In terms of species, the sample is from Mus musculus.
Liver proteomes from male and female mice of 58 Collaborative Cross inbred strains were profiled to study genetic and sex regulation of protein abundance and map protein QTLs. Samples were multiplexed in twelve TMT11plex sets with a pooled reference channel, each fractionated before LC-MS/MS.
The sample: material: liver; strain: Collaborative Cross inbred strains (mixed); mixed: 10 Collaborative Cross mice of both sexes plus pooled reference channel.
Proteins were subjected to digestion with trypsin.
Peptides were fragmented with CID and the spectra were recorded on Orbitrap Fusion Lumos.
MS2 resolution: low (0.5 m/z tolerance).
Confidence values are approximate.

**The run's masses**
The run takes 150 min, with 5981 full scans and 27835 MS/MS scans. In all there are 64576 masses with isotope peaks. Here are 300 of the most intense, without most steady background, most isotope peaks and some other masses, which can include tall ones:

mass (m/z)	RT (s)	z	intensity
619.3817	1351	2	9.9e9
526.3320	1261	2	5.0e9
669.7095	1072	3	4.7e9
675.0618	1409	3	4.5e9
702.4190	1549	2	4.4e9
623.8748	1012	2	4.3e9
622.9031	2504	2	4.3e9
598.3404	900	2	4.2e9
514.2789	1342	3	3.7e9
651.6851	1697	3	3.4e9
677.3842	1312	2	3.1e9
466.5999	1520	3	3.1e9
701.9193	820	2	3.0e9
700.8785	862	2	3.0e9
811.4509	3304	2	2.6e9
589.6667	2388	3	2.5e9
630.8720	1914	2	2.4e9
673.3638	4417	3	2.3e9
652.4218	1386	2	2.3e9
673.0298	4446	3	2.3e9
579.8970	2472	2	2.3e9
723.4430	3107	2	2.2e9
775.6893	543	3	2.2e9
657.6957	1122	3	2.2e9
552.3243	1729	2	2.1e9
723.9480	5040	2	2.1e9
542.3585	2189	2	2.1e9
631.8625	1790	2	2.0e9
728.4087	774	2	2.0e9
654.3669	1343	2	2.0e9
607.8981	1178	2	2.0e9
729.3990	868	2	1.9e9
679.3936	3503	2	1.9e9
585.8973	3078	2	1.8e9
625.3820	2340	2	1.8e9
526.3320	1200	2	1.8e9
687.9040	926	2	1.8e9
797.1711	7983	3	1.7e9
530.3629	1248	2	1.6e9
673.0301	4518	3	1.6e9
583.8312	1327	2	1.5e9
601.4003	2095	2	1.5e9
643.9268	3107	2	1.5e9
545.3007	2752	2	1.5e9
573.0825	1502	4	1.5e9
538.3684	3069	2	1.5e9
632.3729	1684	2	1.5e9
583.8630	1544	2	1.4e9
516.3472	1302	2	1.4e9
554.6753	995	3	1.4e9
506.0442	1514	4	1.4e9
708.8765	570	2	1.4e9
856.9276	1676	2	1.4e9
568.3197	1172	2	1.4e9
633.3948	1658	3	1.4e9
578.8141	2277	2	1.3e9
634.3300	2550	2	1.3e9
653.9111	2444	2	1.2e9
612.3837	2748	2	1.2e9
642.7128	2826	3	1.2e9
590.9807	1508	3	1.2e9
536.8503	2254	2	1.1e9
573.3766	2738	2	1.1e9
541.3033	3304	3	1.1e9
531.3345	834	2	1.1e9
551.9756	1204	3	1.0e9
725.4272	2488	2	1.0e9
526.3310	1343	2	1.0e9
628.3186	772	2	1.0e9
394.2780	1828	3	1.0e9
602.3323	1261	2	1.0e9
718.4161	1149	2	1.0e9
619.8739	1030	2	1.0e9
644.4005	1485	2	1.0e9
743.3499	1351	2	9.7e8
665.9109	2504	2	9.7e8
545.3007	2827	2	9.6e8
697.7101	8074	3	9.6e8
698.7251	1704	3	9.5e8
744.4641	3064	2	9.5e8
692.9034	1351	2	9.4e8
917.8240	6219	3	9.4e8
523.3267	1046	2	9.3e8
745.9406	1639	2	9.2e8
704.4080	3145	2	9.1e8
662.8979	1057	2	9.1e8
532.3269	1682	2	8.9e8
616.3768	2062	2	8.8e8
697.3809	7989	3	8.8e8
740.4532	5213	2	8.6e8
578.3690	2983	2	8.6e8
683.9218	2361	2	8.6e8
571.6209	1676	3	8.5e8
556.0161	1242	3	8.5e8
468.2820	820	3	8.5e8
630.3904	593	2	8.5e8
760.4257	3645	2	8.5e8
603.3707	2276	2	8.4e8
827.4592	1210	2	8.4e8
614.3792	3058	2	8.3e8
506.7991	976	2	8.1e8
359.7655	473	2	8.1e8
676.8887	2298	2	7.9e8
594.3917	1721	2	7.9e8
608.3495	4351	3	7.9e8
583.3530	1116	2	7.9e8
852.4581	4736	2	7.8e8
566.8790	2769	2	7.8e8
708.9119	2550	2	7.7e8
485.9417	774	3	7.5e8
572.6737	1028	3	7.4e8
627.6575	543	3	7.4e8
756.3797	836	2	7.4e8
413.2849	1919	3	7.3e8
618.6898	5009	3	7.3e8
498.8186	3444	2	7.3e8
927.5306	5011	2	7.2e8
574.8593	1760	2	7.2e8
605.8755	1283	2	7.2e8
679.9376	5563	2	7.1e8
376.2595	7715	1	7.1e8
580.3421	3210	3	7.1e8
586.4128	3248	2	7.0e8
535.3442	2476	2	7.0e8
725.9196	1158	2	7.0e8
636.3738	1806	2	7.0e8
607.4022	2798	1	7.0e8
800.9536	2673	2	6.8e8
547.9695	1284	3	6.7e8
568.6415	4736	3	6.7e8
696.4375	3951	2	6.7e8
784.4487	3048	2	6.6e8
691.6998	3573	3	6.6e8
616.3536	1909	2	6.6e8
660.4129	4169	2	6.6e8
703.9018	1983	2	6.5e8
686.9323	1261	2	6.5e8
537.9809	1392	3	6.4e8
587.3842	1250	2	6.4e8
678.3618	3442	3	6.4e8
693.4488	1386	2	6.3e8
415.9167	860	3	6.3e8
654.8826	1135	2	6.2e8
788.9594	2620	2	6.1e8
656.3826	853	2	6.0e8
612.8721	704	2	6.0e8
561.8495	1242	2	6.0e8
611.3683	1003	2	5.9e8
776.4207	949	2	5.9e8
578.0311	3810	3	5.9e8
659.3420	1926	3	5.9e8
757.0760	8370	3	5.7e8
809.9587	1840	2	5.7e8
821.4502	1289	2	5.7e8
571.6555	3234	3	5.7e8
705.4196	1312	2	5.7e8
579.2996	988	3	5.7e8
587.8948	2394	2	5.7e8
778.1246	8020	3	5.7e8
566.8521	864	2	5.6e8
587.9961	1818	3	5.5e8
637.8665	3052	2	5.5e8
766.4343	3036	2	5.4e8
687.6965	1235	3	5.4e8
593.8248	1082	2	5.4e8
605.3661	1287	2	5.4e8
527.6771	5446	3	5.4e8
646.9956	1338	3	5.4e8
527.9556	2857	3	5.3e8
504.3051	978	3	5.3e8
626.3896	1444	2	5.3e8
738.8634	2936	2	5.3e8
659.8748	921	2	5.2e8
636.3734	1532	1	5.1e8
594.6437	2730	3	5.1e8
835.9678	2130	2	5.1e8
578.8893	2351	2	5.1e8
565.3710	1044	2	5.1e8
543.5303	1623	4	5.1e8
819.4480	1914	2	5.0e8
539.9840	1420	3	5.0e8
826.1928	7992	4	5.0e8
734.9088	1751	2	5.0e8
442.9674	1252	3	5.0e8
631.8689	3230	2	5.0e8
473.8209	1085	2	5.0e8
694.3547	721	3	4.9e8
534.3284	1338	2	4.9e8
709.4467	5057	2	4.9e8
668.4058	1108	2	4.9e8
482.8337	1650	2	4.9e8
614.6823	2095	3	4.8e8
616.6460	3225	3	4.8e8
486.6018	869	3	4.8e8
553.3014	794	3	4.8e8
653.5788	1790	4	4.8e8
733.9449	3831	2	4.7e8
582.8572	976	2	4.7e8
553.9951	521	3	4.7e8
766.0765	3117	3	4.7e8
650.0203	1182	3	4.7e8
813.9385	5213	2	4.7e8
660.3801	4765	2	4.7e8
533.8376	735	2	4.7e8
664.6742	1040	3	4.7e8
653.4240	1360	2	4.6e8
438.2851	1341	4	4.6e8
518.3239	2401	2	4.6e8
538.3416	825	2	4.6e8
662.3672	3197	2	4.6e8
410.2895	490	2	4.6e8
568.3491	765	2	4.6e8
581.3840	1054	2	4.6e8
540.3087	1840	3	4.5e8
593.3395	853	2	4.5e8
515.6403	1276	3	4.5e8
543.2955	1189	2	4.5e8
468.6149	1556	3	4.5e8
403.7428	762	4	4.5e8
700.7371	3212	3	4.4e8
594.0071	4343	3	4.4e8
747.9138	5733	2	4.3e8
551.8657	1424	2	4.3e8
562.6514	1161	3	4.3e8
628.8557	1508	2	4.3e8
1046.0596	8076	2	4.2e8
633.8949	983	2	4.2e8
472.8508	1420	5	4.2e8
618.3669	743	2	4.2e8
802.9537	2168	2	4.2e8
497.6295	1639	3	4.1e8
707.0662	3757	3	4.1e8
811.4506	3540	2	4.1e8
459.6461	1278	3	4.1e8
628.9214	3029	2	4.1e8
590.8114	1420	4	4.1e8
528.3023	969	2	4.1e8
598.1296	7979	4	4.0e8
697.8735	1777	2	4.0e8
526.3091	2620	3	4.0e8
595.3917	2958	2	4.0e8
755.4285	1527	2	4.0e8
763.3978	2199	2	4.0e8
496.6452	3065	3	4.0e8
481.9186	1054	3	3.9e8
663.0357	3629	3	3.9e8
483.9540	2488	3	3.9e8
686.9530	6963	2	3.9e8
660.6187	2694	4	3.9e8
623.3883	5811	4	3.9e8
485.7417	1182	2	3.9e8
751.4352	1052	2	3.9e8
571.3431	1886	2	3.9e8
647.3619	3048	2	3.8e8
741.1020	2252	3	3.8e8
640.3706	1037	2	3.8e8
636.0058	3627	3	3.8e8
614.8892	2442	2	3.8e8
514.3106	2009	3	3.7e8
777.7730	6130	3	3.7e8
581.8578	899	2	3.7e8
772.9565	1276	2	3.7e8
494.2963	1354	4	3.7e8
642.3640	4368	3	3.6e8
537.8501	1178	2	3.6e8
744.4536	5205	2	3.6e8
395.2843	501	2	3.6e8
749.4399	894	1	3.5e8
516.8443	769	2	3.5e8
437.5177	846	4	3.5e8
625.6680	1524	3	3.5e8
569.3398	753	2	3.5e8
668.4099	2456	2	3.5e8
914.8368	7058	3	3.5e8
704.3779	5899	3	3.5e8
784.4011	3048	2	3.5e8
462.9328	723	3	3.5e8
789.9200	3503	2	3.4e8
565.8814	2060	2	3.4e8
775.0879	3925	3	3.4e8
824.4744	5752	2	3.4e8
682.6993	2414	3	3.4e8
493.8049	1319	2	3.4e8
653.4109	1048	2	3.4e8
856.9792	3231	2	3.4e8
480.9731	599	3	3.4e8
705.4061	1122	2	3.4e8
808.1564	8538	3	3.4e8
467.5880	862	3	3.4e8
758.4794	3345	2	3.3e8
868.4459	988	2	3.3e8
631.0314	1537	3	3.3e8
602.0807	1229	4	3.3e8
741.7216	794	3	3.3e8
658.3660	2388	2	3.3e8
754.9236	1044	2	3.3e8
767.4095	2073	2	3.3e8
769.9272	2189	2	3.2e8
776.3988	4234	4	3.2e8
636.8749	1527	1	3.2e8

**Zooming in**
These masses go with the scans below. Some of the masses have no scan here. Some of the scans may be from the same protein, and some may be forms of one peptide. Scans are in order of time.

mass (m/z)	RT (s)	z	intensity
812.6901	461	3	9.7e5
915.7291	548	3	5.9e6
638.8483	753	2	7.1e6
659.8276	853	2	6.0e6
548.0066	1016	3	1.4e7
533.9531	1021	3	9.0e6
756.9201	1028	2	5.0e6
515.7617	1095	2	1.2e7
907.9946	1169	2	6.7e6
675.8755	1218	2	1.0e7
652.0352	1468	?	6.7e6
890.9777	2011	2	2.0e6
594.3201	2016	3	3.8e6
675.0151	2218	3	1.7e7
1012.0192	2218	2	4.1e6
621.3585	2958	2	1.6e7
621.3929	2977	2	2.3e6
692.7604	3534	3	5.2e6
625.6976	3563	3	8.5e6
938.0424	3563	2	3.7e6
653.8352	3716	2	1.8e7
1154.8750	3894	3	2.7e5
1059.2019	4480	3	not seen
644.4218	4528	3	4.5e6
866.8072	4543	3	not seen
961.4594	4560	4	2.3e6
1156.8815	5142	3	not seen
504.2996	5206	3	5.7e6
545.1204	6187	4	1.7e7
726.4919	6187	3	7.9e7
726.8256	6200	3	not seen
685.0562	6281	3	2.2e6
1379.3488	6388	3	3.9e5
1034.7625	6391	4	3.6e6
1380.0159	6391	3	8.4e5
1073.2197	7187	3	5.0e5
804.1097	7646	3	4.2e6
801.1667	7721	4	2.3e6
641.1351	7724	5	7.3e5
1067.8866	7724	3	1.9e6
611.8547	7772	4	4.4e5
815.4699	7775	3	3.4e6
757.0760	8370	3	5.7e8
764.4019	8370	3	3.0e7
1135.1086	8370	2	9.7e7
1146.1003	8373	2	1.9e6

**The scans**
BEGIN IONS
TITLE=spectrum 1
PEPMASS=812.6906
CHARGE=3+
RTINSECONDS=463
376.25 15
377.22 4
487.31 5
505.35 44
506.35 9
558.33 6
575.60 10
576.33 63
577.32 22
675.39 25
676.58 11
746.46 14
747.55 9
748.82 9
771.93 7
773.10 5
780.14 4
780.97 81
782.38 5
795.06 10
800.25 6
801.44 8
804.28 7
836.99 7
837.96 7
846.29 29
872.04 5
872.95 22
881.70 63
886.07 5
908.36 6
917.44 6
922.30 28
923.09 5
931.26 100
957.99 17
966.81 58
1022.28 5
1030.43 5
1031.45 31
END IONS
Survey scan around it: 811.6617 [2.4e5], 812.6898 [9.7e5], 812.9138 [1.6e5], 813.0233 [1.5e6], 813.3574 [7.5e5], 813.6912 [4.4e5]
Matched peaks: [(376.25, "y_1"), (505.35, "y_2"), (576.33, "y_3"), (675.39, "y_4"), (746.46, "y_5"), (846.29, "b_14^2+"), (881.70, "b_15^2+"), (931.26, "b_16^2+"), (966.81, "b_17^2+"), (487.31, "y_2-H2O"), (801.44, "b_13-H2O^2+"), (917.44, "a_7"), (922.30, "b_16-NH3^2+ or b_16-H2O^2+"), (506.35, "y_2 M+1"), (577.32, "y_3 M+1"), (676.58, "y_4 M+1")]
Best match: QEHYEEEEDEEDGAAVAEK[TMT6plex], 0.90

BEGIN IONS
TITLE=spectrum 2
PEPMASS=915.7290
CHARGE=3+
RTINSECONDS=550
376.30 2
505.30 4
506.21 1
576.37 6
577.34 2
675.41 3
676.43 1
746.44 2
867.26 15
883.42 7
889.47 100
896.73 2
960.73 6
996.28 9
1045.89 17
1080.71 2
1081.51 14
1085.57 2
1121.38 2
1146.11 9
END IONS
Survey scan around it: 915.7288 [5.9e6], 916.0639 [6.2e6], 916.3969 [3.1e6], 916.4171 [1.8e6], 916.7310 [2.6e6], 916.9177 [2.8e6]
Relative to scan 1, the neutral mass is about 309.12 Da heavier. Shared peaks include scan 1's y_1, y_2, y_3, y_4 and y_5. Shifted by that mass, divided by the ion's charge: scan 1's b_16^2+ to 1085.57.
Matched peaks: [(376.30, "y_1"), (505.30, "y_2"), (576.37, "y_3"), (675.41, "y_4"), (746.44, "y_5"), (867.26, "b_4"), (996.28, "b_5"), (1085.57, "b_16^2+"), (506.21, "y_2 M+1"), (577.34, "y_3 M+1"), (676.43, "y_4 M+1")]
Best match: [TMT6plex]-QEHY[Phospho]EEEEDEEDGAAVAEK[TMT6plex], 0.75 or another sequence or form, 0.25

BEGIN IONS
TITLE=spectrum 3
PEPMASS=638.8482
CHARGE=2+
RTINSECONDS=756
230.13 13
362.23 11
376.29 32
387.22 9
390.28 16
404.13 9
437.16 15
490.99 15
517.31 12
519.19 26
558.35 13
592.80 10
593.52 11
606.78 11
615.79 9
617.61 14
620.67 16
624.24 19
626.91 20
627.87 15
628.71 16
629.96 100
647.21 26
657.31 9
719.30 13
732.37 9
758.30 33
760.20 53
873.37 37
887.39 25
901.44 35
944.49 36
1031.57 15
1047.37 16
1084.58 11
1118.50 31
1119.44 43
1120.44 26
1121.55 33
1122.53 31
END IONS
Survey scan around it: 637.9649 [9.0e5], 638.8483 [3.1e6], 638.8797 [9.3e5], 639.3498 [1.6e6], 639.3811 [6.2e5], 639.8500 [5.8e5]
Matched peaks: [(404.13, "y_4"), (517.31, "y_5"), (758.30, "y_7"), (887.39, "y_8"), (390.28, "b_1"), (519.19, "b_2"), (647.21, "b_3"), (760.20, "b_4"), (873.37, "b_5"), (944.49, "b_6"), (1031.57, "b_7"), (1084.58, "b_8-H2O"), (362.23, "a_1"), (490.99, "a_2"), (629.96, "precursor-H2O^2+")]
Best match: [TMT6plex]-C[Carbamidomethyl]EQLLASAR, 0.99

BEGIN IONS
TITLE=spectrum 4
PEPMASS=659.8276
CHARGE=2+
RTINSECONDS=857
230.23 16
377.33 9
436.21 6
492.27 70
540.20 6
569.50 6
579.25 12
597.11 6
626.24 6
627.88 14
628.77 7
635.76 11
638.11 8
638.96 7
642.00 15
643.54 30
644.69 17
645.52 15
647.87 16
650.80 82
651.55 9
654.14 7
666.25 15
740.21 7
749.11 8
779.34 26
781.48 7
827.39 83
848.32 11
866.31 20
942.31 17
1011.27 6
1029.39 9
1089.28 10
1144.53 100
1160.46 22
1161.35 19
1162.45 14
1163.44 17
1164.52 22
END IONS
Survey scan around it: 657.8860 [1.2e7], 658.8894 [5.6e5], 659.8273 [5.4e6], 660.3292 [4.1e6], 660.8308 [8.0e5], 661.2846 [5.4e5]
Matched peaks: [(540.20, "y_4"), (740.21, "y_6"), (827.39, "y_7"), (942.31, "y_8"), (377.33, "b_1"), (492.27, "b_2"), (579.25, "b_3"), (666.25, "b_4"), (779.34, "b_5"), (866.31, "b_6"), (1029.39, "b_7"), (1144.53, "b_8"), (436.21, "y_3-NH3"), (848.32, "b_6-H2O"), (1011.27, "b_7-H2O"), (650.80, "precursor-H2O^2+")]
Best match: [TMT6plex]-FN[Deamidated]SSISYDR, 0.99

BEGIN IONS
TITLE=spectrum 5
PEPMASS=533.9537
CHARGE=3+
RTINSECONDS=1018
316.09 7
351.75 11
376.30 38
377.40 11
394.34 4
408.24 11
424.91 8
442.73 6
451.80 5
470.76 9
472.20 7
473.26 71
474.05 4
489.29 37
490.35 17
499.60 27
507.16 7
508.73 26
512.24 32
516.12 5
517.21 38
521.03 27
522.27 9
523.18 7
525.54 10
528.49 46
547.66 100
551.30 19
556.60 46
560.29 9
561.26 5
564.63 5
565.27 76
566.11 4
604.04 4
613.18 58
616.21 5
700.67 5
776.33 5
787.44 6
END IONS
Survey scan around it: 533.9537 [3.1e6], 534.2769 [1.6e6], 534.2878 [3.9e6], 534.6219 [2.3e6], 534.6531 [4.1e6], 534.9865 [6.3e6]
Matched peaks: [(376.30, "y_1"), (489.29, "y_2"), (560.29, "y_3"), (616.21, "b_4"), (776.33, "b_5"), (521.03, "b_7^2+"), (556.60, "b_8^2+"), (613.18, "b_9^2+"), (377.40, "y_1 M+1")]
Best match: [TMT6plex]-ADAEC[Carbamidomethyl]YTALK[TMT6plex], 0.90

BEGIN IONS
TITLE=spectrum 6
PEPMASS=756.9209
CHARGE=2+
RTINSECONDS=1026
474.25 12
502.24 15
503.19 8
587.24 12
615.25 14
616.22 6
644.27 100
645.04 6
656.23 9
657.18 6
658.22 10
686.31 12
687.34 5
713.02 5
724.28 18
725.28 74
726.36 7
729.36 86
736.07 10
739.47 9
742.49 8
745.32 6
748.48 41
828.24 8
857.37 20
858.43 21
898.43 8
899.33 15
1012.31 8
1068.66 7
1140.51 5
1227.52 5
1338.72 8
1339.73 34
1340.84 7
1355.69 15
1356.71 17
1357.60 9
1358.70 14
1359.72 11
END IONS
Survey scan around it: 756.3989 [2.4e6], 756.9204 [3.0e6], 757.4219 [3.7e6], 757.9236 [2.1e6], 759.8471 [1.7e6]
Matched peaks: [(656.23, "y_6"), (898.43, "y_9"), (502.24, "b_4"), (615.25, "b_5"), (686.31, "b_6"), (857.37, "b_8"), (1338.72, "b_13"), (725.28, "b_7-H2O"), (474.25, "a_4"), (587.24, "a_5"), (616.22, "b_5 M+1"), (687.34, "b_6 M+1")]
Best match: [TMT6plex]-GSGAIAGNPLGVDR, 0.70 or another sequence or form, 0.30

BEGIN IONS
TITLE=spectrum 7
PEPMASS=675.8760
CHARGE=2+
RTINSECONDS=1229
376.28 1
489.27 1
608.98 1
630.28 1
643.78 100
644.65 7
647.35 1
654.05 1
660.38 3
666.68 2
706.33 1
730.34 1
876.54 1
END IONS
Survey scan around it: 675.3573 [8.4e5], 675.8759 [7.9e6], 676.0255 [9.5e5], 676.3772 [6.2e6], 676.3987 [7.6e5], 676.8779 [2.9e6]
Matched peaks: none
Best match: [TMT6plex]-M[Oxidation]TGMALQVVR, 0.40 or [TMT6plex]-MTGM[Oxidation]ALQVVR, 0.15 or another sequence or form, 0.45
Localization is not certain.

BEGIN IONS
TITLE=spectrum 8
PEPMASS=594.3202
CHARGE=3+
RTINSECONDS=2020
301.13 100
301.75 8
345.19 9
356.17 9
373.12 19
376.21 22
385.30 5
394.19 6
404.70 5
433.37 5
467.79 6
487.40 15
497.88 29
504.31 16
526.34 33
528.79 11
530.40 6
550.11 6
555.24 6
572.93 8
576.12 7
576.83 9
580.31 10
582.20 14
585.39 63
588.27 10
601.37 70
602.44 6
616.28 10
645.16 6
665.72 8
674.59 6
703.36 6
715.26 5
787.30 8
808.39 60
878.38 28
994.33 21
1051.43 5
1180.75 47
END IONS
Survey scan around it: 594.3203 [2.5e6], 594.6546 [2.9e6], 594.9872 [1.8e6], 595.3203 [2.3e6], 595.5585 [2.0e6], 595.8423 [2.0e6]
Matched peaks: [(376.21, "y_1"), (504.31, "y_2"), (601.37, "y_3"), (787.30, "y_5"), (394.19, "y_5^2+"), (487.40, "y_6^2+"), (588.27, "b_3"), (808.39, "b_5"), (404.70, "b_5^2+"), (994.33, "b_6"), (497.88, "b_6^2+"), (1051.43, "b_7"), (526.34, "b_7^2+"), (703.36, "b_10^2+"), (385.30, "y_5-H2O^2+"), (301.13, "a_1 or y_3^2+"), (582.20, "b_8-H2O^2+ or b_8-NH3^2+"), (602.44, "y_3 M+1")]
Best match: [TMT6plex]-VMQGYWGEPQK[TMT6plex], 0.99

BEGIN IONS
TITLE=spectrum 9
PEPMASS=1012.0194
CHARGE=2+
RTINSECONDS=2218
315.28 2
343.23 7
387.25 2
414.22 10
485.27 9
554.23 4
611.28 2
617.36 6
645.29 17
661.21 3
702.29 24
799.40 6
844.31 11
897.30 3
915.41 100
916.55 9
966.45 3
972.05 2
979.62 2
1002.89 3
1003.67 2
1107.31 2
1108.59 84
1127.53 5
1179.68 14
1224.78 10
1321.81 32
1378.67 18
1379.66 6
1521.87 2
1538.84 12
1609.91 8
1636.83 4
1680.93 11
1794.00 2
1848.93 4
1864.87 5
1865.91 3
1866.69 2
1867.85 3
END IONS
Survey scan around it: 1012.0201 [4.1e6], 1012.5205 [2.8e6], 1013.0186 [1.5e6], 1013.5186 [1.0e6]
Matched peaks: [(387.25, "y_3"), (844.31, "y_7"), (915.41, "y_8"), (1127.53, "y_10"), (1224.78, "y_11"), (1321.81, "y_12"), (661.21, "y_12^2+"), (1378.67, "y_13"), (1538.84, "y_14"), (1609.91, "y_15"), (1680.93, "y_16"), (343.23, "b_1"), (414.22, "b_2"), (485.27, "b_3"), (645.29, "b_4"), (702.29, "b_5"), (799.40, "b_6"), (1108.59, "b_9"), (1179.68, "b_10"), (1636.83, "b_14"), (1848.93, "b_16"), (897.30, "y_8-H2O"), (1521.87, "y_14-NH3"), (315.28, "a_1"), (617.36, "a_4"), (1002.89, "precursor-H2O^2+"), (916.55, "y_8 M+1"), (1379.66, "y_13 M+1")]
Best match: [TMT6plex]-LAAC[Carbamidomethyl]GPPPDAPC[Carbamidomethyl]AELVR, 0.99

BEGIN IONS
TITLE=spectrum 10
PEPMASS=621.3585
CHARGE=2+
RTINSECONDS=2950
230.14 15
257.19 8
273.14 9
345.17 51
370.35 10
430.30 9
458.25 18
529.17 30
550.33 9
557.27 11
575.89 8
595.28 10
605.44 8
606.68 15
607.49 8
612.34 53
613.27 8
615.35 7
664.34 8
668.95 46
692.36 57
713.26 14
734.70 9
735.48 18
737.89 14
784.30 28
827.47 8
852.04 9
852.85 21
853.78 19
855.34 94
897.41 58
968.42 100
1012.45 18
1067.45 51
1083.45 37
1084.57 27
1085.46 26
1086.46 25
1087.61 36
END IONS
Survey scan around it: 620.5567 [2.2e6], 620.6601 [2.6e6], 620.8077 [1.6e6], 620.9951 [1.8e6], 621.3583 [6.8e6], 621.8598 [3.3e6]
Matched peaks: [(550.33, "y_4"), (713.26, "y_5"), (784.30, "y_6"), (897.41, "y_7"), (345.17, "b_1"), (458.25, "b_2"), (529.17, "b_3"), (692.36, "b_4"), (855.34, "b_5"), (968.42, "b_6"), (1067.45, "b_7"), (430.30, "a_2"), (827.47, "a_5"), (612.34, "precursor-H2O^2+")]
Best match: [TMT6plex]-DLAYYLVR, 0.99

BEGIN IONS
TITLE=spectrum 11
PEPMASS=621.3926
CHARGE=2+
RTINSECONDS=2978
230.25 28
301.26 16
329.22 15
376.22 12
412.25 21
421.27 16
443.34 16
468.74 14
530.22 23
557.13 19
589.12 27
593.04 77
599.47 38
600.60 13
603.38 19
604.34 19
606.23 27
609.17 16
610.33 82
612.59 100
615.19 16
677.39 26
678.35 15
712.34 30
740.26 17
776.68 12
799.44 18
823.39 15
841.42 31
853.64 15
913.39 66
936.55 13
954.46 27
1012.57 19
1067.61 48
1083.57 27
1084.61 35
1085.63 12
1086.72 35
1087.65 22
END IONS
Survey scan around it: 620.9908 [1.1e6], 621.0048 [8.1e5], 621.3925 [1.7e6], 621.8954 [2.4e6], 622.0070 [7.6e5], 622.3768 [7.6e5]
Matched peaks: [(615.19, "y_5"), (712.34, "y_6"), (799.44, "y_7"), (913.39, "y_8"), (329.22, "b_1"), (530.22, "b_3"), (740.26, "b_5"), (841.42, "b_6"), (954.46, "b_7"), (1067.61, "b_8"), (609.17, "b_4-H2O"), (823.39, "b_6-H2O"), (936.55, "b_7-H2O"), (301.26, "a_1"), (612.59, "precursor-H2O^2+")]
Best match: [TMT6plex]-VNSPITLLR, 0.99

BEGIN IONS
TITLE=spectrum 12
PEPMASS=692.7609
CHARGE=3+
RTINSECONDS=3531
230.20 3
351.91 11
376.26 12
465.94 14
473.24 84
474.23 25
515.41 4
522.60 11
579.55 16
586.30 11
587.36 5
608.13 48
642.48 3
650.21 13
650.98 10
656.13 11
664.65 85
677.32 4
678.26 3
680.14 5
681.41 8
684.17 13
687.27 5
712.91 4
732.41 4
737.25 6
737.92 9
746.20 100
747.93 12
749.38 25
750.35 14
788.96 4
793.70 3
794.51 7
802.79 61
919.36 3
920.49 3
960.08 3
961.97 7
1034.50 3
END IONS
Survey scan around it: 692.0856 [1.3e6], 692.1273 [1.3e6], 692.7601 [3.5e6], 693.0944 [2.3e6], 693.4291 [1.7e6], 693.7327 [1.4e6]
Matched peaks: [(376.26, "y_1"), (473.24, "y_2"), (586.30, "y_3"), (749.38, "y_4"), (919.36, "y_6"), (351.91, "b_2^2+"), (465.94, "b_4^2+"), (522.60, "b_5^2+"), (579.55, "b_6^2+"), (608.13, "b_7^2+"), (664.65, "b_8^2+"), (746.20, "b_9^2+"), (802.79, "b_10^2+"), (732.41, "y_4-NH3"), (474.23, "y_2 M+1"), (750.35, "y_4 M+1")]
Best match: [TMT6plex]-K[TMT6plex]DVEINGIYIPK[TMT6plex], 0.99

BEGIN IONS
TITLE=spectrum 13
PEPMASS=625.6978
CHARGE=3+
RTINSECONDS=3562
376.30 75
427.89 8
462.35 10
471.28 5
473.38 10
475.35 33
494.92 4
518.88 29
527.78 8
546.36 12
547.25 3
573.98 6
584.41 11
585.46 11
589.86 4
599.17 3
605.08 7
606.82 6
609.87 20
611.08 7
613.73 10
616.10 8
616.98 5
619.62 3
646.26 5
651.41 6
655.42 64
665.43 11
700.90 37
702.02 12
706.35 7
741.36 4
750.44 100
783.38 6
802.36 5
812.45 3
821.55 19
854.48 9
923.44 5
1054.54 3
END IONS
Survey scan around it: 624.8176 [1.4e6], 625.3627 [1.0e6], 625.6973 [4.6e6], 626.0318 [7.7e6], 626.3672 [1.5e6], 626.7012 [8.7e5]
Matched peaks: [(376.30, "y_1"), (475.35, "y_2"), (546.36, "y_3"), (706.35, "y_4"), (821.55, "y_5"), (646.26, "y_10^2+"), (584.41, "b_4"), (655.42, "b_5"), (783.38, "b_6"), (854.48, "b_7"), (427.89, "b_7^2+"), (1054.54, "b_9"), (527.78, "b_9^2+"), (585.46, "b_10^2+"), (665.43, "b_11^2+"), (700.90, "b_12^2+"), (750.44, "b_13^2+"), (462.35, "b_8-H2O^2+"), (518.88, "b_9-H2O^2+"), (741.36, "b_13-H2O^2+"), (547.25, "y_3 M+1")]
Best match: [TMT6plex]-ALGIAQASLDC[Carbamidomethyl]AVK[TMT6plex], 0.99

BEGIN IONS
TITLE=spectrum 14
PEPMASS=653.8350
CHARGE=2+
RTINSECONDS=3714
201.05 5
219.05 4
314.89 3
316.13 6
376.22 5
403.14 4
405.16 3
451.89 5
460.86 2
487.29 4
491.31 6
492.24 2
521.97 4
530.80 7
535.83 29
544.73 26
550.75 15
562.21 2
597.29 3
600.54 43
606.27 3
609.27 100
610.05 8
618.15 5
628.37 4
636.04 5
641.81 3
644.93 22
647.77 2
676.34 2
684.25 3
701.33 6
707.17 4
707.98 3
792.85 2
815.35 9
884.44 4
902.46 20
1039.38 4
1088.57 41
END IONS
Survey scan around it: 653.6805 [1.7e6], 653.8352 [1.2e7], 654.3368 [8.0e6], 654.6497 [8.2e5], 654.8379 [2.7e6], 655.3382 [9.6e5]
Matched peaks: [(219.05, "y_2"), (405.16, "y_3"), (606.27, "y_5"), (707.17, "y_6"), (487.29, "b_2"), (600.54, "b_3"), (701.33, "b_4"), (815.35, "b_5"), (902.46, "b_6"), (1088.57, "b_7"), (201.05, "y_2-H2O"), (884.44, "b_6-H2O"), (644.93, "precursor-H2O^2+")]
Best match: [TMT6plex]-AWITNSWEA, 0.99

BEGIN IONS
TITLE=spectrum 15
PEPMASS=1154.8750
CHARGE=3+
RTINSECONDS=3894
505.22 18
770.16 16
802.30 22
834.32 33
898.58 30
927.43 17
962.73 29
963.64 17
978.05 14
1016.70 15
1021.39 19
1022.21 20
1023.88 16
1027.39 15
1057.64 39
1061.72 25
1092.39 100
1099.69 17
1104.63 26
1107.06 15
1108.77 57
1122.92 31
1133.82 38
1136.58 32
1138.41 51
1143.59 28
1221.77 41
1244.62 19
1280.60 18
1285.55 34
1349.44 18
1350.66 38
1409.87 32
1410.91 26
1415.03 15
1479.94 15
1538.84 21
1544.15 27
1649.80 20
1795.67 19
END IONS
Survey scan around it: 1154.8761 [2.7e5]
Matched peaks: [(505.22, "y_2"), (1021.39, "y_6"), (1795.67, "y_12"), (802.30, "b_5"), (1143.59, "b_8"), (1280.60, "b_9"), (834.32, "b_12^2+"), (1092.39, "b_16^2+"), (1285.55, "b_19^2+"), (1415.03, "b_21^2+"), (1544.15, "b_23^2+"), (1649.80, "b_12-NH3"), (898.58, "b_13^2+ or y_12^2+"), (962.73, "y_13^2+ or b_14^2+"), (1027.39, "y_14^2+ or b_15^2+")]
Best match: [TMT6plex]-MVTLQLLN[Deamidated]HQEEEEEEEEEEEEEK[TMT6plex] picked at isotope +1, 0.35 or another sequence or form, 0.65

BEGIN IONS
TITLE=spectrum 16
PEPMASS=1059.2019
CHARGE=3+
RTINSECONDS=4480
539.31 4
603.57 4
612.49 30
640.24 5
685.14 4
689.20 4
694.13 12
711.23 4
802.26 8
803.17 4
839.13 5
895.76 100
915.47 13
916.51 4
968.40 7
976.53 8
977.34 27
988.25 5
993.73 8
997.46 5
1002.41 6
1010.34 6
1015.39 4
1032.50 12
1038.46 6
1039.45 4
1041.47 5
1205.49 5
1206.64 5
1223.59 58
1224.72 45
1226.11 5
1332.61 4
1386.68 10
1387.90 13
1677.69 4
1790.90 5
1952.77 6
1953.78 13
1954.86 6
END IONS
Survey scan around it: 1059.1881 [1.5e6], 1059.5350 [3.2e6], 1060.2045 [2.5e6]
Matched peaks: [(539.31, "y_2"), (640.24, "y_3"), (711.23, "y_4"), (997.46, "y_7"), (1223.59, "y_9"), (612.49, "y_9^2+"), (1386.68, "y_10"), (1015.39, "y_15^2+"), (689.20, "b_4"), (802.26, "b_5"), (915.47, "b_6"), (1002.41, "b_7"), (1332.61, "b_10"), (895.76, "b_14^2+"), (1952.77, "b_15"), (977.34, "b_15^2+"), (1205.49, "y_9-H2O"), (1041.47, "b_8-H2O"), (694.13, "y_10^2+ or y_4-NH3"), (803.17, "b_5 M+1"), (916.51, "b_6 M+1"), (1206.64, "y_9-H2O M+1"), (1224.72, "y_9 M+1")]
Best match: [TMT6plex]-ENSEILSGSWSEQLYPEGTQATYK[TMT6plex], 0.99

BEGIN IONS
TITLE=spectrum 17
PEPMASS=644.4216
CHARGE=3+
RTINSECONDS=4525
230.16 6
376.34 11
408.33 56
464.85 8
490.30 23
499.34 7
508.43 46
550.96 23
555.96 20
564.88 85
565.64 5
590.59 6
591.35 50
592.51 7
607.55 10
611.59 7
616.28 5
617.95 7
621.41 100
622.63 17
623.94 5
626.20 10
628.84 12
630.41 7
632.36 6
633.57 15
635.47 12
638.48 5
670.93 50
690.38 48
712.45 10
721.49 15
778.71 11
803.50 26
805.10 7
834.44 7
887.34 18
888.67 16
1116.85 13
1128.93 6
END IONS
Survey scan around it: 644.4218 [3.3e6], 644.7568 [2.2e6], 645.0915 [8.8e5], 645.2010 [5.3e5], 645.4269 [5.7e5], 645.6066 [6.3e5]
Matched peaks: [(376.34, "y_1"), (490.30, "y_2"), (591.35, "y_3"), (690.38, "y_4"), (803.50, "y_5"), (1116.85, "y_8"), (616.28, "y_9^2+"), (408.33, "b_3^2+"), (464.85, "b_4^2+"), (508.43, "b_5^2+"), (564.88, "b_6^2+"), (621.41, "b_7^2+"), (670.93, "b_8^2+"), (721.49, "b_9^2+"), (778.71, "b_10^2+"), (607.55, "y_9-H2O^2+"), (499.34, "b_5-H2O^2+"), (555.96, "b_6-H2O^2+"), (712.45, "b_9-H2O^2+"), (638.48, "precursor-H2O^3+"), (592.51, "y_3 M+1")]
Best match: [TMT6plex]-K[TMT6plex]LDLSIIVTNK[TMT6plex], 0.99

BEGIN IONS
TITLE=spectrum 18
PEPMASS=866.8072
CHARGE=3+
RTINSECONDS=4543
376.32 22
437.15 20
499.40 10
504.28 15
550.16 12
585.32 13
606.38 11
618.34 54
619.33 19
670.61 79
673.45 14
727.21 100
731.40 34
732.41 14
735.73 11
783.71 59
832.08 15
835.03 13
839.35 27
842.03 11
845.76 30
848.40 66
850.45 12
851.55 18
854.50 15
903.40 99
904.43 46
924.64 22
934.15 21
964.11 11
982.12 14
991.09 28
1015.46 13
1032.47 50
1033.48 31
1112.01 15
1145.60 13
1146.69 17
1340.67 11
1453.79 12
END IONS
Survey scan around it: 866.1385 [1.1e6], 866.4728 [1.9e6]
Matched peaks: [(376.32, "y_1"), (504.28, "y_3"), (618.34, "y_4"), (731.40, "y_5"), (1032.47, "y_8"), (1145.60, "y_9"), (848.40, "y_14^2+"), (585.32, "b_4"), (903.40, "b_7"), (670.61, "b_11^2+"), (727.21, "b_12^2+"), (783.71, "b_13^2+"), (934.15, "b_16^2+"), (1112.01, "b_20^2+"), (1015.46, "y_8-NH3"), (832.08, "b_14-H2O^2+"), (619.33, "y_4 M+1"), (732.41, "y_5 M+1"), (904.43, "b_7 M+1"), (1033.48, "y_8 M+1")]
Best match: [TMT6plex]-GQVASC[Carbamidomethyl]APPLEILN[Deamidated]GEINGAK[TMT6plex] picked at isotope +1, 0.75 or [TMT6plex]-GQVASC[Carbamidomethyl]APPLEILNGEIN[Deamidated]GAK[TMT6plex] picked at isotope +1, 0.05 or another sequence or form, 0.20

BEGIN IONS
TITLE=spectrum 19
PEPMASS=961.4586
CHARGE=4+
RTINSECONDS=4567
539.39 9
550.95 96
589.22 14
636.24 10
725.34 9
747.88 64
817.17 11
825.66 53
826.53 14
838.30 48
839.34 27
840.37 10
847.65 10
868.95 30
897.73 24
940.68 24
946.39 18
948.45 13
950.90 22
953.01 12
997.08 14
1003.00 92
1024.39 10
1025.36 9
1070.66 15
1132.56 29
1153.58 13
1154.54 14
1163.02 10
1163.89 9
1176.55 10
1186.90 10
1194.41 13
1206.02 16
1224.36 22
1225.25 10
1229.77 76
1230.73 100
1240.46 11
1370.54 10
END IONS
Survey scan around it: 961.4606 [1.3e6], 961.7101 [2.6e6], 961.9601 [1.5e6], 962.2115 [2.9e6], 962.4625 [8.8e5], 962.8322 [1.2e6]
Matched peaks: [(539.39, "y_2"), (725.34, "y_3"), (1153.58, "y_7"), (940.68, "y_22^3+"), (636.24, "b_3"), (838.30, "b_5"), (1024.39, "b_6"), (1240.46, "b_8"), (1224.36, "b_19^2+"), (897.73, "b_21^3+"), (1070.66, "y_15-H2O^2+"), (747.88, "y_10^2+ or y_16-H2O^3+"), (825.66, "y_19^3+ or y_11^2+"), (839.34, "b_5 M+1")]
Best match: [TMT6plex]-GYWSDWSEEASGTTYEDRPSRPPSFWYK[TMT6plex], 0.90

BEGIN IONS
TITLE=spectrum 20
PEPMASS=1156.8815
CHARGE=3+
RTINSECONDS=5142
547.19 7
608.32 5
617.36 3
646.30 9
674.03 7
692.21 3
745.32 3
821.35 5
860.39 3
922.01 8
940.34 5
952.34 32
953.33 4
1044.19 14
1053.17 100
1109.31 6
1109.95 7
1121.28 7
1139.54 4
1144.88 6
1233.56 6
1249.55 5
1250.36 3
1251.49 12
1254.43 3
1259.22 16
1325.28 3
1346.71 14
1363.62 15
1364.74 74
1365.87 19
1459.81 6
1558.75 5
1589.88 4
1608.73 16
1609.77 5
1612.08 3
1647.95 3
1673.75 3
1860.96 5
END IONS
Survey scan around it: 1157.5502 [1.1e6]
Matched peaks: [(547.19, "y_5"), (646.30, "y_6"), (745.32, "y_7"), (860.39, "y_8"), (1121.28, "y_10"), (1249.55, "y_11"), (1363.62, "y_12"), (1608.73, "y_14"), (940.34, "y_17^2+"), (1053.17, "y_19^2+"), (1259.22, "y_23^2+"), (692.21, "b_4"), (821.35, "b_5"), (952.34, "b_6"), (1251.49, "b_9"), (1364.74, "b_10"), (1589.88, "b_12"), (1860.96, "b_15"), (1254.43, "b_20^2+"), (1612.08, "b_27^2+"), (1647.95, "b_28^2+"), (1233.56, "b_9-H2O"), (1346.71, "b_10-H2O"), (922.01, "b_15-H2O^2+"), (953.33, "b_6 M+1"), (1250.36, "y_11 M+1"), (1365.87, "b_10 M+1"), (1609.77, "y_14 M+1")]
Best match: [TMT6plex]-YALDEMPTTLPQGTINMNQC[Carbamidomethyl]TDVVDGEAR, 0.99

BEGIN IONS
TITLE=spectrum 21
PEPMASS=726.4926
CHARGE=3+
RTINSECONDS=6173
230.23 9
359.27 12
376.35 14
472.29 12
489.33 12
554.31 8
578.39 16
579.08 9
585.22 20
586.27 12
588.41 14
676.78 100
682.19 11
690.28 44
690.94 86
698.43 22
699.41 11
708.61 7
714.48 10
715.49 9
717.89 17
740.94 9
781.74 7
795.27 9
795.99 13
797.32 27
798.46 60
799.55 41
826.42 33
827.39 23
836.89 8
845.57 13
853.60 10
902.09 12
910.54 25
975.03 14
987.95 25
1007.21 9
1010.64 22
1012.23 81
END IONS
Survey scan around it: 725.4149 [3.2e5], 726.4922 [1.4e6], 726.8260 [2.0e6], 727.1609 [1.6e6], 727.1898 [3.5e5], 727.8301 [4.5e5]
Matched peaks: [(376.35, "y_1"), (489.33, "y_2"), (588.41, "y_3"), (798.46, "y_5"), (578.39, "y_6^2+"), (676.78, "y_8^2+"), (740.94, "y_9^2+"), (797.32, "y_10^2+"), (853.60, "y_11^2+"), (910.54, "y_12^2+"), (472.29, "b_2"), (585.22, "b_3"), (698.43, "b_4"), (826.42, "b_5"), (690.94, "b_8^2+"), (795.99, "b_10^2+"), (781.74, "y_5-NH3"), (836.89, "b_11-NH3^2+"), (359.27, "b_1 or y_1-NH3"), (699.41, "b_4 M+1"), (827.39, "b_5 M+1")]
Best match: [TMT6plex]-ELLLQPVK[TMT6plex]PIVLK[TMT6plex], 0.99

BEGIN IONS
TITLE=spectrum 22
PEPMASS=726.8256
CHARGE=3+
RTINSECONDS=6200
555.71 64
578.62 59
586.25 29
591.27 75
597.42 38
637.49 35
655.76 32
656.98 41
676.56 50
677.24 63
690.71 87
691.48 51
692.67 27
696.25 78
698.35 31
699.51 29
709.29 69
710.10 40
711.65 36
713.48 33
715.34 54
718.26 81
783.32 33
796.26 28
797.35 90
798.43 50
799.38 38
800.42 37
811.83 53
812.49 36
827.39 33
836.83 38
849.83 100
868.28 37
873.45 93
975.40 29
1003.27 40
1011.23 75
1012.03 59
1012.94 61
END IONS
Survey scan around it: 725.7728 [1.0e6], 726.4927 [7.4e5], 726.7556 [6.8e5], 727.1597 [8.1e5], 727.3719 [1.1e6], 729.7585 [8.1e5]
Matched peaks: none
Best match: unassigned

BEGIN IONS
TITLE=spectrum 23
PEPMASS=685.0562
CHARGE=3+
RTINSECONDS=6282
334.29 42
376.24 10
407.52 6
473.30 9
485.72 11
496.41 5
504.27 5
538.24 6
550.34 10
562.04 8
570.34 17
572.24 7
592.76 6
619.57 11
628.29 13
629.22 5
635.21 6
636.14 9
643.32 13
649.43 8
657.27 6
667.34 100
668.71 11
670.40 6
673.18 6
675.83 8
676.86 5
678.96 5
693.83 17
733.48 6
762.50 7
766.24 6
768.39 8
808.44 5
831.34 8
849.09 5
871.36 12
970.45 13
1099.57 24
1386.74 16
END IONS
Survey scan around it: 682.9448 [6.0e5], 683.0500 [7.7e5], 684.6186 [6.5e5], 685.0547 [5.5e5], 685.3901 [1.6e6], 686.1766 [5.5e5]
Matched peaks: [(376.24, "y_1"), (473.30, "y_2"), (570.34, "y_3"), (667.34, "y_4"), (334.29, "y_4^2+"), (768.39, "y_5"), (572.24, "b_3"), (871.36, "b_5"), (970.45, "b_6"), (485.72, "b_6^2+"), (1099.57, "b_7"), (550.34, "b_7^2+"), (643.32, "b_8^2+"), (1386.74, "b_9"), (693.83, "b_9^2+"), (649.43, "y_4-H2O"), (675.83, "y_9-H2O^2+"), (733.48, "b_10-H2O^2+"), (657.27, "a_4"), (678.96, "precursor-H2O^3+")]
Best match: [TMT6plex]-DNLLWVEWTPPPK[TMT6plex], 0.99

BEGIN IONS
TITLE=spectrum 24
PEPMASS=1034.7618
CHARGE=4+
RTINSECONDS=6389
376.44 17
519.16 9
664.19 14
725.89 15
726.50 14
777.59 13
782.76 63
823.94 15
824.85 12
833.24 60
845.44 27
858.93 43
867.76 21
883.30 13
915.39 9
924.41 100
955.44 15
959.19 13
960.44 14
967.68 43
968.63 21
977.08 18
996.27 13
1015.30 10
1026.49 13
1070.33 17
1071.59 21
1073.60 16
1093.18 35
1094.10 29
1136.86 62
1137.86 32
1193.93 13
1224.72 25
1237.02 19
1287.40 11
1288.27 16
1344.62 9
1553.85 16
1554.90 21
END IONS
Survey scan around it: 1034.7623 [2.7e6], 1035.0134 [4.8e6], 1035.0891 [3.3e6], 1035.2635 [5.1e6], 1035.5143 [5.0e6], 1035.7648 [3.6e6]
Matched peaks: [(376.44, "y_1"), (664.19, "y_3"), (955.44, "y_5"), (1070.33, "y_6"), (1553.85, "y_11"), (777.59, "y_11^2+"), (1093.18, "y_16^2+"), (1136.86, "y_17^2+"), (1237.02, "y_19^2+"), (1287.40, "y_20^2+"), (725.89, "b_12^2+"), (833.24, "b_14^2+"), (924.41, "b_16-H2O^2+"), (967.68, "b_17-H2O^2+")]
Best match: [TMT6plex]-TC[Carbamidomethyl]GPPPPIDNGDITSLSLPEYEPLSSVDYQC[Carbamidomethyl]QK[TMT6plex], 0.90

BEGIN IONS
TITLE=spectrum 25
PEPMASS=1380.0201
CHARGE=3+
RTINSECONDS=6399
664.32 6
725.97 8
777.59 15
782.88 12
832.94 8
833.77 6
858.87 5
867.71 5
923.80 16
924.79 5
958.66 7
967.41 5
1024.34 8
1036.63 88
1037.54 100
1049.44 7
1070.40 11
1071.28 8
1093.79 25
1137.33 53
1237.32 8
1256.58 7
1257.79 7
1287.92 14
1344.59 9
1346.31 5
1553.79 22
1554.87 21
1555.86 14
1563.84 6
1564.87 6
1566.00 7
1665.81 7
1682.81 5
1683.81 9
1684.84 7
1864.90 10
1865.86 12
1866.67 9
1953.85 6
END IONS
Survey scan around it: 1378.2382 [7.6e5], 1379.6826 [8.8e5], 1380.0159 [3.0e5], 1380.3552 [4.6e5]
Matched peaks: [(664.32, "y_3"), (1070.40, "y_6"), (1256.58, "y_8"), (1553.79, "y_11"), (777.59, "y_11^2+"), (1682.81, "y_12"), (1036.63, "y_15^2+"), (1049.44, "b_8"), (725.97, "b_12^2+"), (1563.84, "b_13"), (1864.90, "b_16"), (1665.81, "y_12-NH3"), (967.41, "b_17-H2O^2+"), (1137.33, "b_20-H2O^2+"), (832.94, "b_14^2+ or y_12-H2O^2+"), (923.80, "b_16-H2O^2+ or y_13^2+"), (1071.28, "y_6 M+1"), (1554.87, "y_11 M+1"), (1564.87, "b_13 M+1"), (1865.86, "b_16 M+1")]
Best match: [TMT6plex]-TC[Carbamidomethyl]GPPPPIDNGDITSLSLPEYEPLSSVDYQC[Carbamidomethyl]QK[TMT6plex] picked at isotope +2, 0.80 or [TMT6plex]-TC[Carbamidomethyl]GPPPPIDN[Deamidated]GDITSLSLPEYEPLSSVDYQC[Carbamidomethyl]QK[TMT6plex] picked at isotope +1, 0.05 or another sequence or form, 0.15
Deamidation and a 13C precursor both add about 1 Da.

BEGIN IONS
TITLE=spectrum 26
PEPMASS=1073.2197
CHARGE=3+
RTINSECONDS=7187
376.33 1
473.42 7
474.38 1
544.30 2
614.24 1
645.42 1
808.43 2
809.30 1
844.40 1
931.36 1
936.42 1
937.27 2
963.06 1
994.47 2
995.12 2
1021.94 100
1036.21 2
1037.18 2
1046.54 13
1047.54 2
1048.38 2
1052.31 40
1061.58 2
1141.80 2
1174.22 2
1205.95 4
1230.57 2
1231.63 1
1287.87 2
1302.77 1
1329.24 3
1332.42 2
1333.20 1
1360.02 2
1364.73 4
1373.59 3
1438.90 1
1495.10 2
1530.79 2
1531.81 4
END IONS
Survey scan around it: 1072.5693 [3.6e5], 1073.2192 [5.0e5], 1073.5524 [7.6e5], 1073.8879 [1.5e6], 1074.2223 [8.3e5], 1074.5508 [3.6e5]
Matched peaks: [(544.30, "y_3"), (1046.54, "b_8"), (1205.95, "b_20^2+"), (1373.59, "b_23^2+"), (1047.54, "b_8 M+1")]
Best match: [TMT6plex]-LASLFGLDQATM[Oxidation]GHGNEFFQYTAPK[TMT6plex], 0.99

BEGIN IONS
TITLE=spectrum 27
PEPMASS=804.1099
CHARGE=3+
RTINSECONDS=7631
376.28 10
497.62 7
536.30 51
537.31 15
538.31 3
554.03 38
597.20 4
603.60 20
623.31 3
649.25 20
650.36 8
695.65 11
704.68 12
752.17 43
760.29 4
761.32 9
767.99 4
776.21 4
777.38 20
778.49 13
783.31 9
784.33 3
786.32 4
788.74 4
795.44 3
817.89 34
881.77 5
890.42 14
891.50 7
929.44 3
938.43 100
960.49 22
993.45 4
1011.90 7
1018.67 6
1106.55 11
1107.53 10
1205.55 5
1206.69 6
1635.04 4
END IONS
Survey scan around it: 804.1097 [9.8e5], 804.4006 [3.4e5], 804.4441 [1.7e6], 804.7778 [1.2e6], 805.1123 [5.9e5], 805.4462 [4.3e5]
Matched peaks: [(376.28, "y_1"), (536.30, "y_2"), (649.25, "y_3"), (777.38, "y_4"), (890.42, "y_5"), (623.31, "b_3"), (783.31, "b_4"), (993.45, "b_6"), (1106.55, "b_7"), (554.03, "b_7^2+"), (704.68, "b_10^2+"), (761.32, "b_11^2+"), (817.89, "b_12^2+"), (938.43, "b_14^2+"), (760.29, "y_4-NH3"), (752.17, "b_11-H2O^2+"), (603.60, "y_8^2+ or b_8^2+"), (537.31, "y_2 M+1"), (650.36, "y_3 M+1"), (778.49, "y_4 M+1"), (784.33, "b_4 M+1"), (891.50, "y_5 M+1")]
Best match: [TMT6plex]-ETYC[Carbamidomethyl]PLIVDSLIQLC[Carbamidomethyl]K[TMT6plex], 0.99

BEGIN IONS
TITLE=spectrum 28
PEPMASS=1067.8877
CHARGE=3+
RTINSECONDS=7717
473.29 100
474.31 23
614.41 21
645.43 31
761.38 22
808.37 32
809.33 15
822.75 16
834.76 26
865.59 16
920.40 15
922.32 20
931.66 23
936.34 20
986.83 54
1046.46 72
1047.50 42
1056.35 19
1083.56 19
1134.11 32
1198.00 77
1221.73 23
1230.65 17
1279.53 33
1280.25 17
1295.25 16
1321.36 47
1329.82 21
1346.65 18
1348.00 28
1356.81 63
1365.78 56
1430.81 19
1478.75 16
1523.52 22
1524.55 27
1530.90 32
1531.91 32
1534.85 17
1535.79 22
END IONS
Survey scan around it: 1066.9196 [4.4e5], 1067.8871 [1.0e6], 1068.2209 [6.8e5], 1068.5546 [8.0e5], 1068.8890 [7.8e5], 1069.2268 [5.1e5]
Matched peaks: [(473.29, "y_2"), (645.43, "y_4"), (808.37, "y_5"), (936.34, "y_6"), (1083.56, "y_7"), (1230.65, "y_8"), (1530.90, "y_11"), (834.76, "y_12^2+"), (614.41, "b_4"), (761.38, "b_5"), (931.66, "b_7"), (1046.46, "b_8"), (1346.65, "b_11"), (1534.85, "b_13"), (922.32, "b_16^2+"), (986.83, "b_17^2+"), (1198.00, "b_20^2+"), (1279.53, "b_21^2+"), (1329.82, "b_22^2+"), (474.31, "y_2 M+1"), (809.33, "y_5 M+1"), (1047.50, "b_8 M+1"), (1531.91, "y_11 M+1")]
Best match: [TMT6plex]-LASLFGLDQATMGHGNEFFQYTAPK[TMT6plex], 0.99

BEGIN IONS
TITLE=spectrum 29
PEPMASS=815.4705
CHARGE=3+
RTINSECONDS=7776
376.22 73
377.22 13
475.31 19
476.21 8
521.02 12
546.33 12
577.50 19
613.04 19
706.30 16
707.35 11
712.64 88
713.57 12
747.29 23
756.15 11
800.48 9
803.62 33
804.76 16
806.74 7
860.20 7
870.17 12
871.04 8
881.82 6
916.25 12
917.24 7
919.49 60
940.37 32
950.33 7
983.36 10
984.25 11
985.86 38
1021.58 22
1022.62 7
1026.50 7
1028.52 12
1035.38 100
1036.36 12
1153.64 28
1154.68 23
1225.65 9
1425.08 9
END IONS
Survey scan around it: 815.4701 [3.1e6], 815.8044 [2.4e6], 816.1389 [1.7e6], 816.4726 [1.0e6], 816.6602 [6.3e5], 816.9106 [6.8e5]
Against scan 13, this peptide measures about 569.32 Da heavier. The peaks in common include scan 13's y_1, y_2, y_3 and y_4. Moved by the same mass, divided by the ion's charge: that scan's b_4 to 1153.64 (b_10 here), b_7^2+ to 712.64 (b_13^2+ here), b_10^2+ to 870.17 (b_16^2+ here), b_11^2+ to 950.33 (b_17^2+ here), b_12^2+ to 985.86 (b_18^2+ here).
Matched peaks: [(376.22, "y_1"), (475.31, "y_2"), (546.33, "y_3"), (706.30, "y_4"), (1021.58, "y_7"), (1153.64, "b_10"), (577.50, "b_10^2+"), (613.04, "b_11^2+"), (712.64, "b_13^2+"), (756.15, "b_14^2+"), (870.17, "b_16^2+"), (950.33, "b_17^2+"), (985.86, "b_18^2+"), (1035.38, "b_19^2+"), (803.62, "b_15-H2O^2+"), (377.22, "y_1 M+1"), (476.21, "y_2 M+1"), (1154.68, "b_10 M+1")]
Best match: [TMT6plex]-IGIASQALGIAQASLDC[Carbamidomethyl]AVK[TMT6plex], 0.90

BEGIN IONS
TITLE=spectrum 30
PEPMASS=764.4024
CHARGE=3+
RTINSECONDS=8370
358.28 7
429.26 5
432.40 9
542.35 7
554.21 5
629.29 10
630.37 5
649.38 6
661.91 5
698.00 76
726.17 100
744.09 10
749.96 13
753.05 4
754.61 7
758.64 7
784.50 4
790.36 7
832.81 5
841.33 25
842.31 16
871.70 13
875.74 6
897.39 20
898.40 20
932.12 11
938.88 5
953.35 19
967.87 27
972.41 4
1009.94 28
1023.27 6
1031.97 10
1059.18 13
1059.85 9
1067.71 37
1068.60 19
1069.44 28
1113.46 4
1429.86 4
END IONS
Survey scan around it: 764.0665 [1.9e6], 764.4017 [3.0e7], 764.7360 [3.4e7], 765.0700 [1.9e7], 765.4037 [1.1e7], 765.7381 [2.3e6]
Matched peaks: [(784.50, "y_6"), (897.39, "y_7"), (1113.46, "y_9"), (649.38, "y_11^2+"), (875.74, "y_15^2+"), (932.12, "y_16^2+"), (967.87, "y_17^2+"), (358.28, "b_1"), (429.26, "b_2"), (542.35, "b_3"), (629.29, "b_4"), (726.17, "b_5"), (432.40, "b_6^2+"), (554.21, "b_8^2+"), (698.00, "b_11^2+"), (754.61, "b_12^2+"), (871.70, "b_14^2+"), (953.35, "b_15^2+"), (1009.94, "b_16^2+"), (1059.18, "b_17^2+"), (758.64, "precursor-H2O^3+"), (630.37, "b_4 M+1")]
Best match: [TMT6plex]-QALSPDMLATDLAYYLVR with a sodium ion in place of a proton (+21.982 Da); the site is not settled, 0.90

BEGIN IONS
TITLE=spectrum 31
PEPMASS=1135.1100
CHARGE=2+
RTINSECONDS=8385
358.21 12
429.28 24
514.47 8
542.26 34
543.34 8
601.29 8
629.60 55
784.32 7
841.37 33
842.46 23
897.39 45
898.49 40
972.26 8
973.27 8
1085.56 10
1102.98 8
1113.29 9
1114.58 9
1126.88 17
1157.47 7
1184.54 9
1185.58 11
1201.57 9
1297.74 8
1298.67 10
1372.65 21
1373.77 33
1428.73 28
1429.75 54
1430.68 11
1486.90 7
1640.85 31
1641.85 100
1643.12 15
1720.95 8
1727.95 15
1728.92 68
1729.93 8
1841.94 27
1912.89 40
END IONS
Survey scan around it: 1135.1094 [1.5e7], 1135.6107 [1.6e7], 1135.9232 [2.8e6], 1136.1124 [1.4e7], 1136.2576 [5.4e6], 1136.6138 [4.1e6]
Relative to scan 30, this peptide measures about 21.98 Da lighter. Shared peaks include that scan's b_1, b_2, b_3, b_4, y_6, y_7 and y_9.
Matched peaks: [(784.32, "y_6"), (897.39, "y_7"), (1113.29, "y_9"), (1184.54, "y_10"), (1297.74, "y_11"), (1428.73, "y_12"), (1640.85, "y_14"), (1727.95, "y_15"), (358.21, "b_1"), (429.28, "b_2"), (542.26, "b_3"), (629.60, "b_4"), (841.37, "b_6"), (972.26, "b_7"), (1085.56, "b_8"), (1372.65, "b_11"), (514.47, "a_3"), (601.29, "a_4"), (1126.88, "precursor-NH3^2+"), (543.34, "b_3 M+1"), (842.46, "b_6 M+1")]
Best match: [TMT6plex]-QALSPDMLATDLAYYLVR, 0.99

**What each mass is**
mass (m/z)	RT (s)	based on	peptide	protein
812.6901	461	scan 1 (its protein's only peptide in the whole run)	QEHYEEEEDEEDGAAVAEK[TMT6plex]	Golim4 (rests on one peptide)
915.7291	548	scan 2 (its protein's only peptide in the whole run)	[TMT6plex]-QEHY[Phospho]EEEEDEEDGAAVAEK[TMT6plex] (uncertain)	Golim4, if the peptide is right (rests on one peptide)
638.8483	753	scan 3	[TMT6plex]-C[Carbamidomethyl]EQLLASAR	Fkbp15
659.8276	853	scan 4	[TMT6plex]-FN[Deamidated]SSISYDR	Asl
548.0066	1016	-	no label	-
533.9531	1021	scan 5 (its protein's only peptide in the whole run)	[TMT6plex]-ADAEC[Carbamidomethyl]YTALK[TMT6plex]	Erlin2 (rests on one peptide)
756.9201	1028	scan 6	[TMT6plex]-GSGAIAGNPLGVDR (uncertain)	Asl, if the peptide is right
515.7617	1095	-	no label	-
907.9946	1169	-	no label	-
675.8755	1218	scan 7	[TMT6plex]-M[Oxidation]TGMALQVVR (only a guess)	Slc25a10, if the peptide is right
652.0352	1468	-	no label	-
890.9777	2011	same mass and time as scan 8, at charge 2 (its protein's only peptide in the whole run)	[TMT6plex]-VMQGYWGEPQK[TMT6plex]	Acsf2 (rests on one peptide)
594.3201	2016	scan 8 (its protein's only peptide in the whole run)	[TMT6plex]-VMQGYWGEPQK[TMT6plex]	Acsf2 (rests on one peptide)
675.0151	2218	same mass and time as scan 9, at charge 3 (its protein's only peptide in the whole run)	[TMT6plex]-LAAC[Carbamidomethyl]GPPPDAPC[Carbamidomethyl]AELVR	Igfbp2 (rests on one peptide)
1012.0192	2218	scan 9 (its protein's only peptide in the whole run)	[TMT6plex]-LAAC[Carbamidomethyl]GPPPDAPC[Carbamidomethyl]AELVR	Igfbp2 (rests on one peptide)
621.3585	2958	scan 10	[TMT6plex]-DLAYYLVR	Asl
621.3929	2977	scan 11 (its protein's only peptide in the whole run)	[TMT6plex]-VNSPITLLR	Rgp1 (rests on one peptide)
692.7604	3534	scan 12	[TMT6plex]-K[TMT6plex]DVEINGIYIPK[TMT6plex]	Cyp3a16
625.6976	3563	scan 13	[TMT6plex]-ALGIAQASLDC[Carbamidomethyl]AVK[TMT6plex]	Acads
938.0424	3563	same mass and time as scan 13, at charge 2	[TMT6plex]-ALGIAQASLDC[Carbamidomethyl]AVK[TMT6plex]	Acads
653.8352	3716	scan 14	[TMT6plex]-AWITNSWEA	Acads
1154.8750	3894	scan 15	[TMT6plex]-MVTLQLLN[Deamidated]HQEEEEEEEEEEEEEK[TMT6plex] picked at isotope +1 (only a guess)	Fkbp15, if the peptide is right
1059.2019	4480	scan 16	[TMT6plex]-ENSEILSGSWSEQLYPEGTQATYK[TMT6plex]	Cfh
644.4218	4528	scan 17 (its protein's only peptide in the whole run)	[TMT6plex]-K[TMT6plex]LDLSIIVTNK[TMT6plex]	Dsg2 (rests on one peptide)
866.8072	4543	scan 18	[TMT6plex]-GQVASC[Carbamidomethyl]APPLEILN[Deamidated]GEINGAK[TMT6plex] picked at isotope +1 (uncertain)	Cfh, if the peptide is right
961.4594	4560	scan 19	[TMT6plex]-GYWSDWSEEASGTTYEDRPSRPPSFWYK[TMT6plex]	Il6st
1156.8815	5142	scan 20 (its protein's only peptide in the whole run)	[TMT6plex]-YALDEMPTTLPQGTINMNQC[Carbamidomethyl]TDVVDGEAR	Mprip (rests on one peptide)
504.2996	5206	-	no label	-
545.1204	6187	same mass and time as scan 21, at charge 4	[TMT6plex]-ELLLQPVK[TMT6plex]PIVLK[TMT6plex]	Cyp3a16
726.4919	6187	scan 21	[TMT6plex]-ELLLQPVK[TMT6plex]PIVLK[TMT6plex]	Cyp3a16
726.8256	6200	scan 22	no label	-
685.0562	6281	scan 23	[TMT6plex]-DNLLWVEWTPPPK[TMT6plex]	Il6st
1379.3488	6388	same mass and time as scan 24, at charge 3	[TMT6plex]-TC[Carbamidomethyl]GPPPPIDNGDITSLSLPEYEPLSSVDYQC[Carbamidomethyl]QK[TMT6plex]	a variant or close relative of Cfh
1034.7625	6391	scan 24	[TMT6plex]-TC[Carbamidomethyl]GPPPPIDNGDITSLSLPEYEPLSSVDYQC[Carbamidomethyl]QK[TMT6plex]	a variant or close relative of Cfh
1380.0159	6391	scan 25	[TMT6plex]-TC[Carbamidomethyl]GPPPPIDNGDITSLSLPEYEPLSSVDYQC[Carbamidomethyl]QK[TMT6plex] picked at isotope +2 (uncertain)	a variant or close relative of Cfh
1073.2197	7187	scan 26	[TMT6plex]-LASLFGLDQATM[Oxidation]GHGNEFFQYTAPK[TMT6plex]	Fkbp15
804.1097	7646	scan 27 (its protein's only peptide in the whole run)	[TMT6plex]-ETYC[Carbamidomethyl]PLIVDSLIQLC[Carbamidomethyl]K[TMT6plex]	Mrpl37 (rests on one peptide)
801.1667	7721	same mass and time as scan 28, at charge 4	[TMT6plex]-LASLFGLDQATMGHGNEFFQYTAPK[TMT6plex]	Fkbp15
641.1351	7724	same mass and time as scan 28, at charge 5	[TMT6plex]-LASLFGLDQATMGHGNEFFQYTAPK[TMT6plex]	Fkbp15
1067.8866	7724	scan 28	[TMT6plex]-LASLFGLDQATMGHGNEFFQYTAPK[TMT6plex]	Fkbp15
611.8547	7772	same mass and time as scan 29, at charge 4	[TMT6plex]-IGIASQALGIAQASLDC[Carbamidomethyl]AVK[TMT6plex]	Acads
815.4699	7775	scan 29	[TMT6plex]-IGIASQALGIAQASLDC[Carbamidomethyl]AVK[TMT6plex]	Acads
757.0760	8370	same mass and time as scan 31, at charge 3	[TMT6plex]-QALSPDMLATDLAYYLVR	Asl
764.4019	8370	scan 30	[TMT6plex]-QALSPDMLATDLAYYLVR plus a sodium ion in place of a proton (+21.982 Da), site not determined	Asl
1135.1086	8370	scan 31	[TMT6plex]-QALSPDMLATDLAYYLVR	Asl
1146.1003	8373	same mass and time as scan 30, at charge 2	[TMT6plex]-QALSPDMLATDLAYYLVR + a sodium ion in place of a proton (+21.982 Da) (site open)	Asl

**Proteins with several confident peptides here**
- Scans 3, 26 and 28: 2 peptides of FK506-binding protein 15 (Fkbp15, Q6P9Q6). These scans cover residues 21-45 and 807-815 of its 1216 residues. Scan 15 may belong here too.
- Scans 4, 10, 30 and 31: 3 peptides of Argininosuccinate lyase (Asl, Q91YI0). These scans cover residues 24-32 and 362-379 of its 464 residues. Scan 6 may belong here too.
- Scans 12 and 21: 2 peptides of Cytochrome P450 3A16 (Cyp3a16, Q64481). These scans cover residues 380-391 and 481-493 of its 504 residues.
- Scans 13, 14 and 29: 3 peptides of Short-chain specific acyl-CoA dehydrogenase, mitochondrial (Acads, Q07417). These scans cover residues 184-192 and 273-292 of its 412 residues.
- Scans 16, 24 and 25: 2 peptides of Complement factor H (Cfh, P06909) or of its close relatives. Scan 18 may belong here too.
- Scans 19 and 23: 2 peptides of Interleukin-6 receptor subunit beta (Il6st, Q00560). These scans cover residues 306-333 and 434-446 of its 917 residues.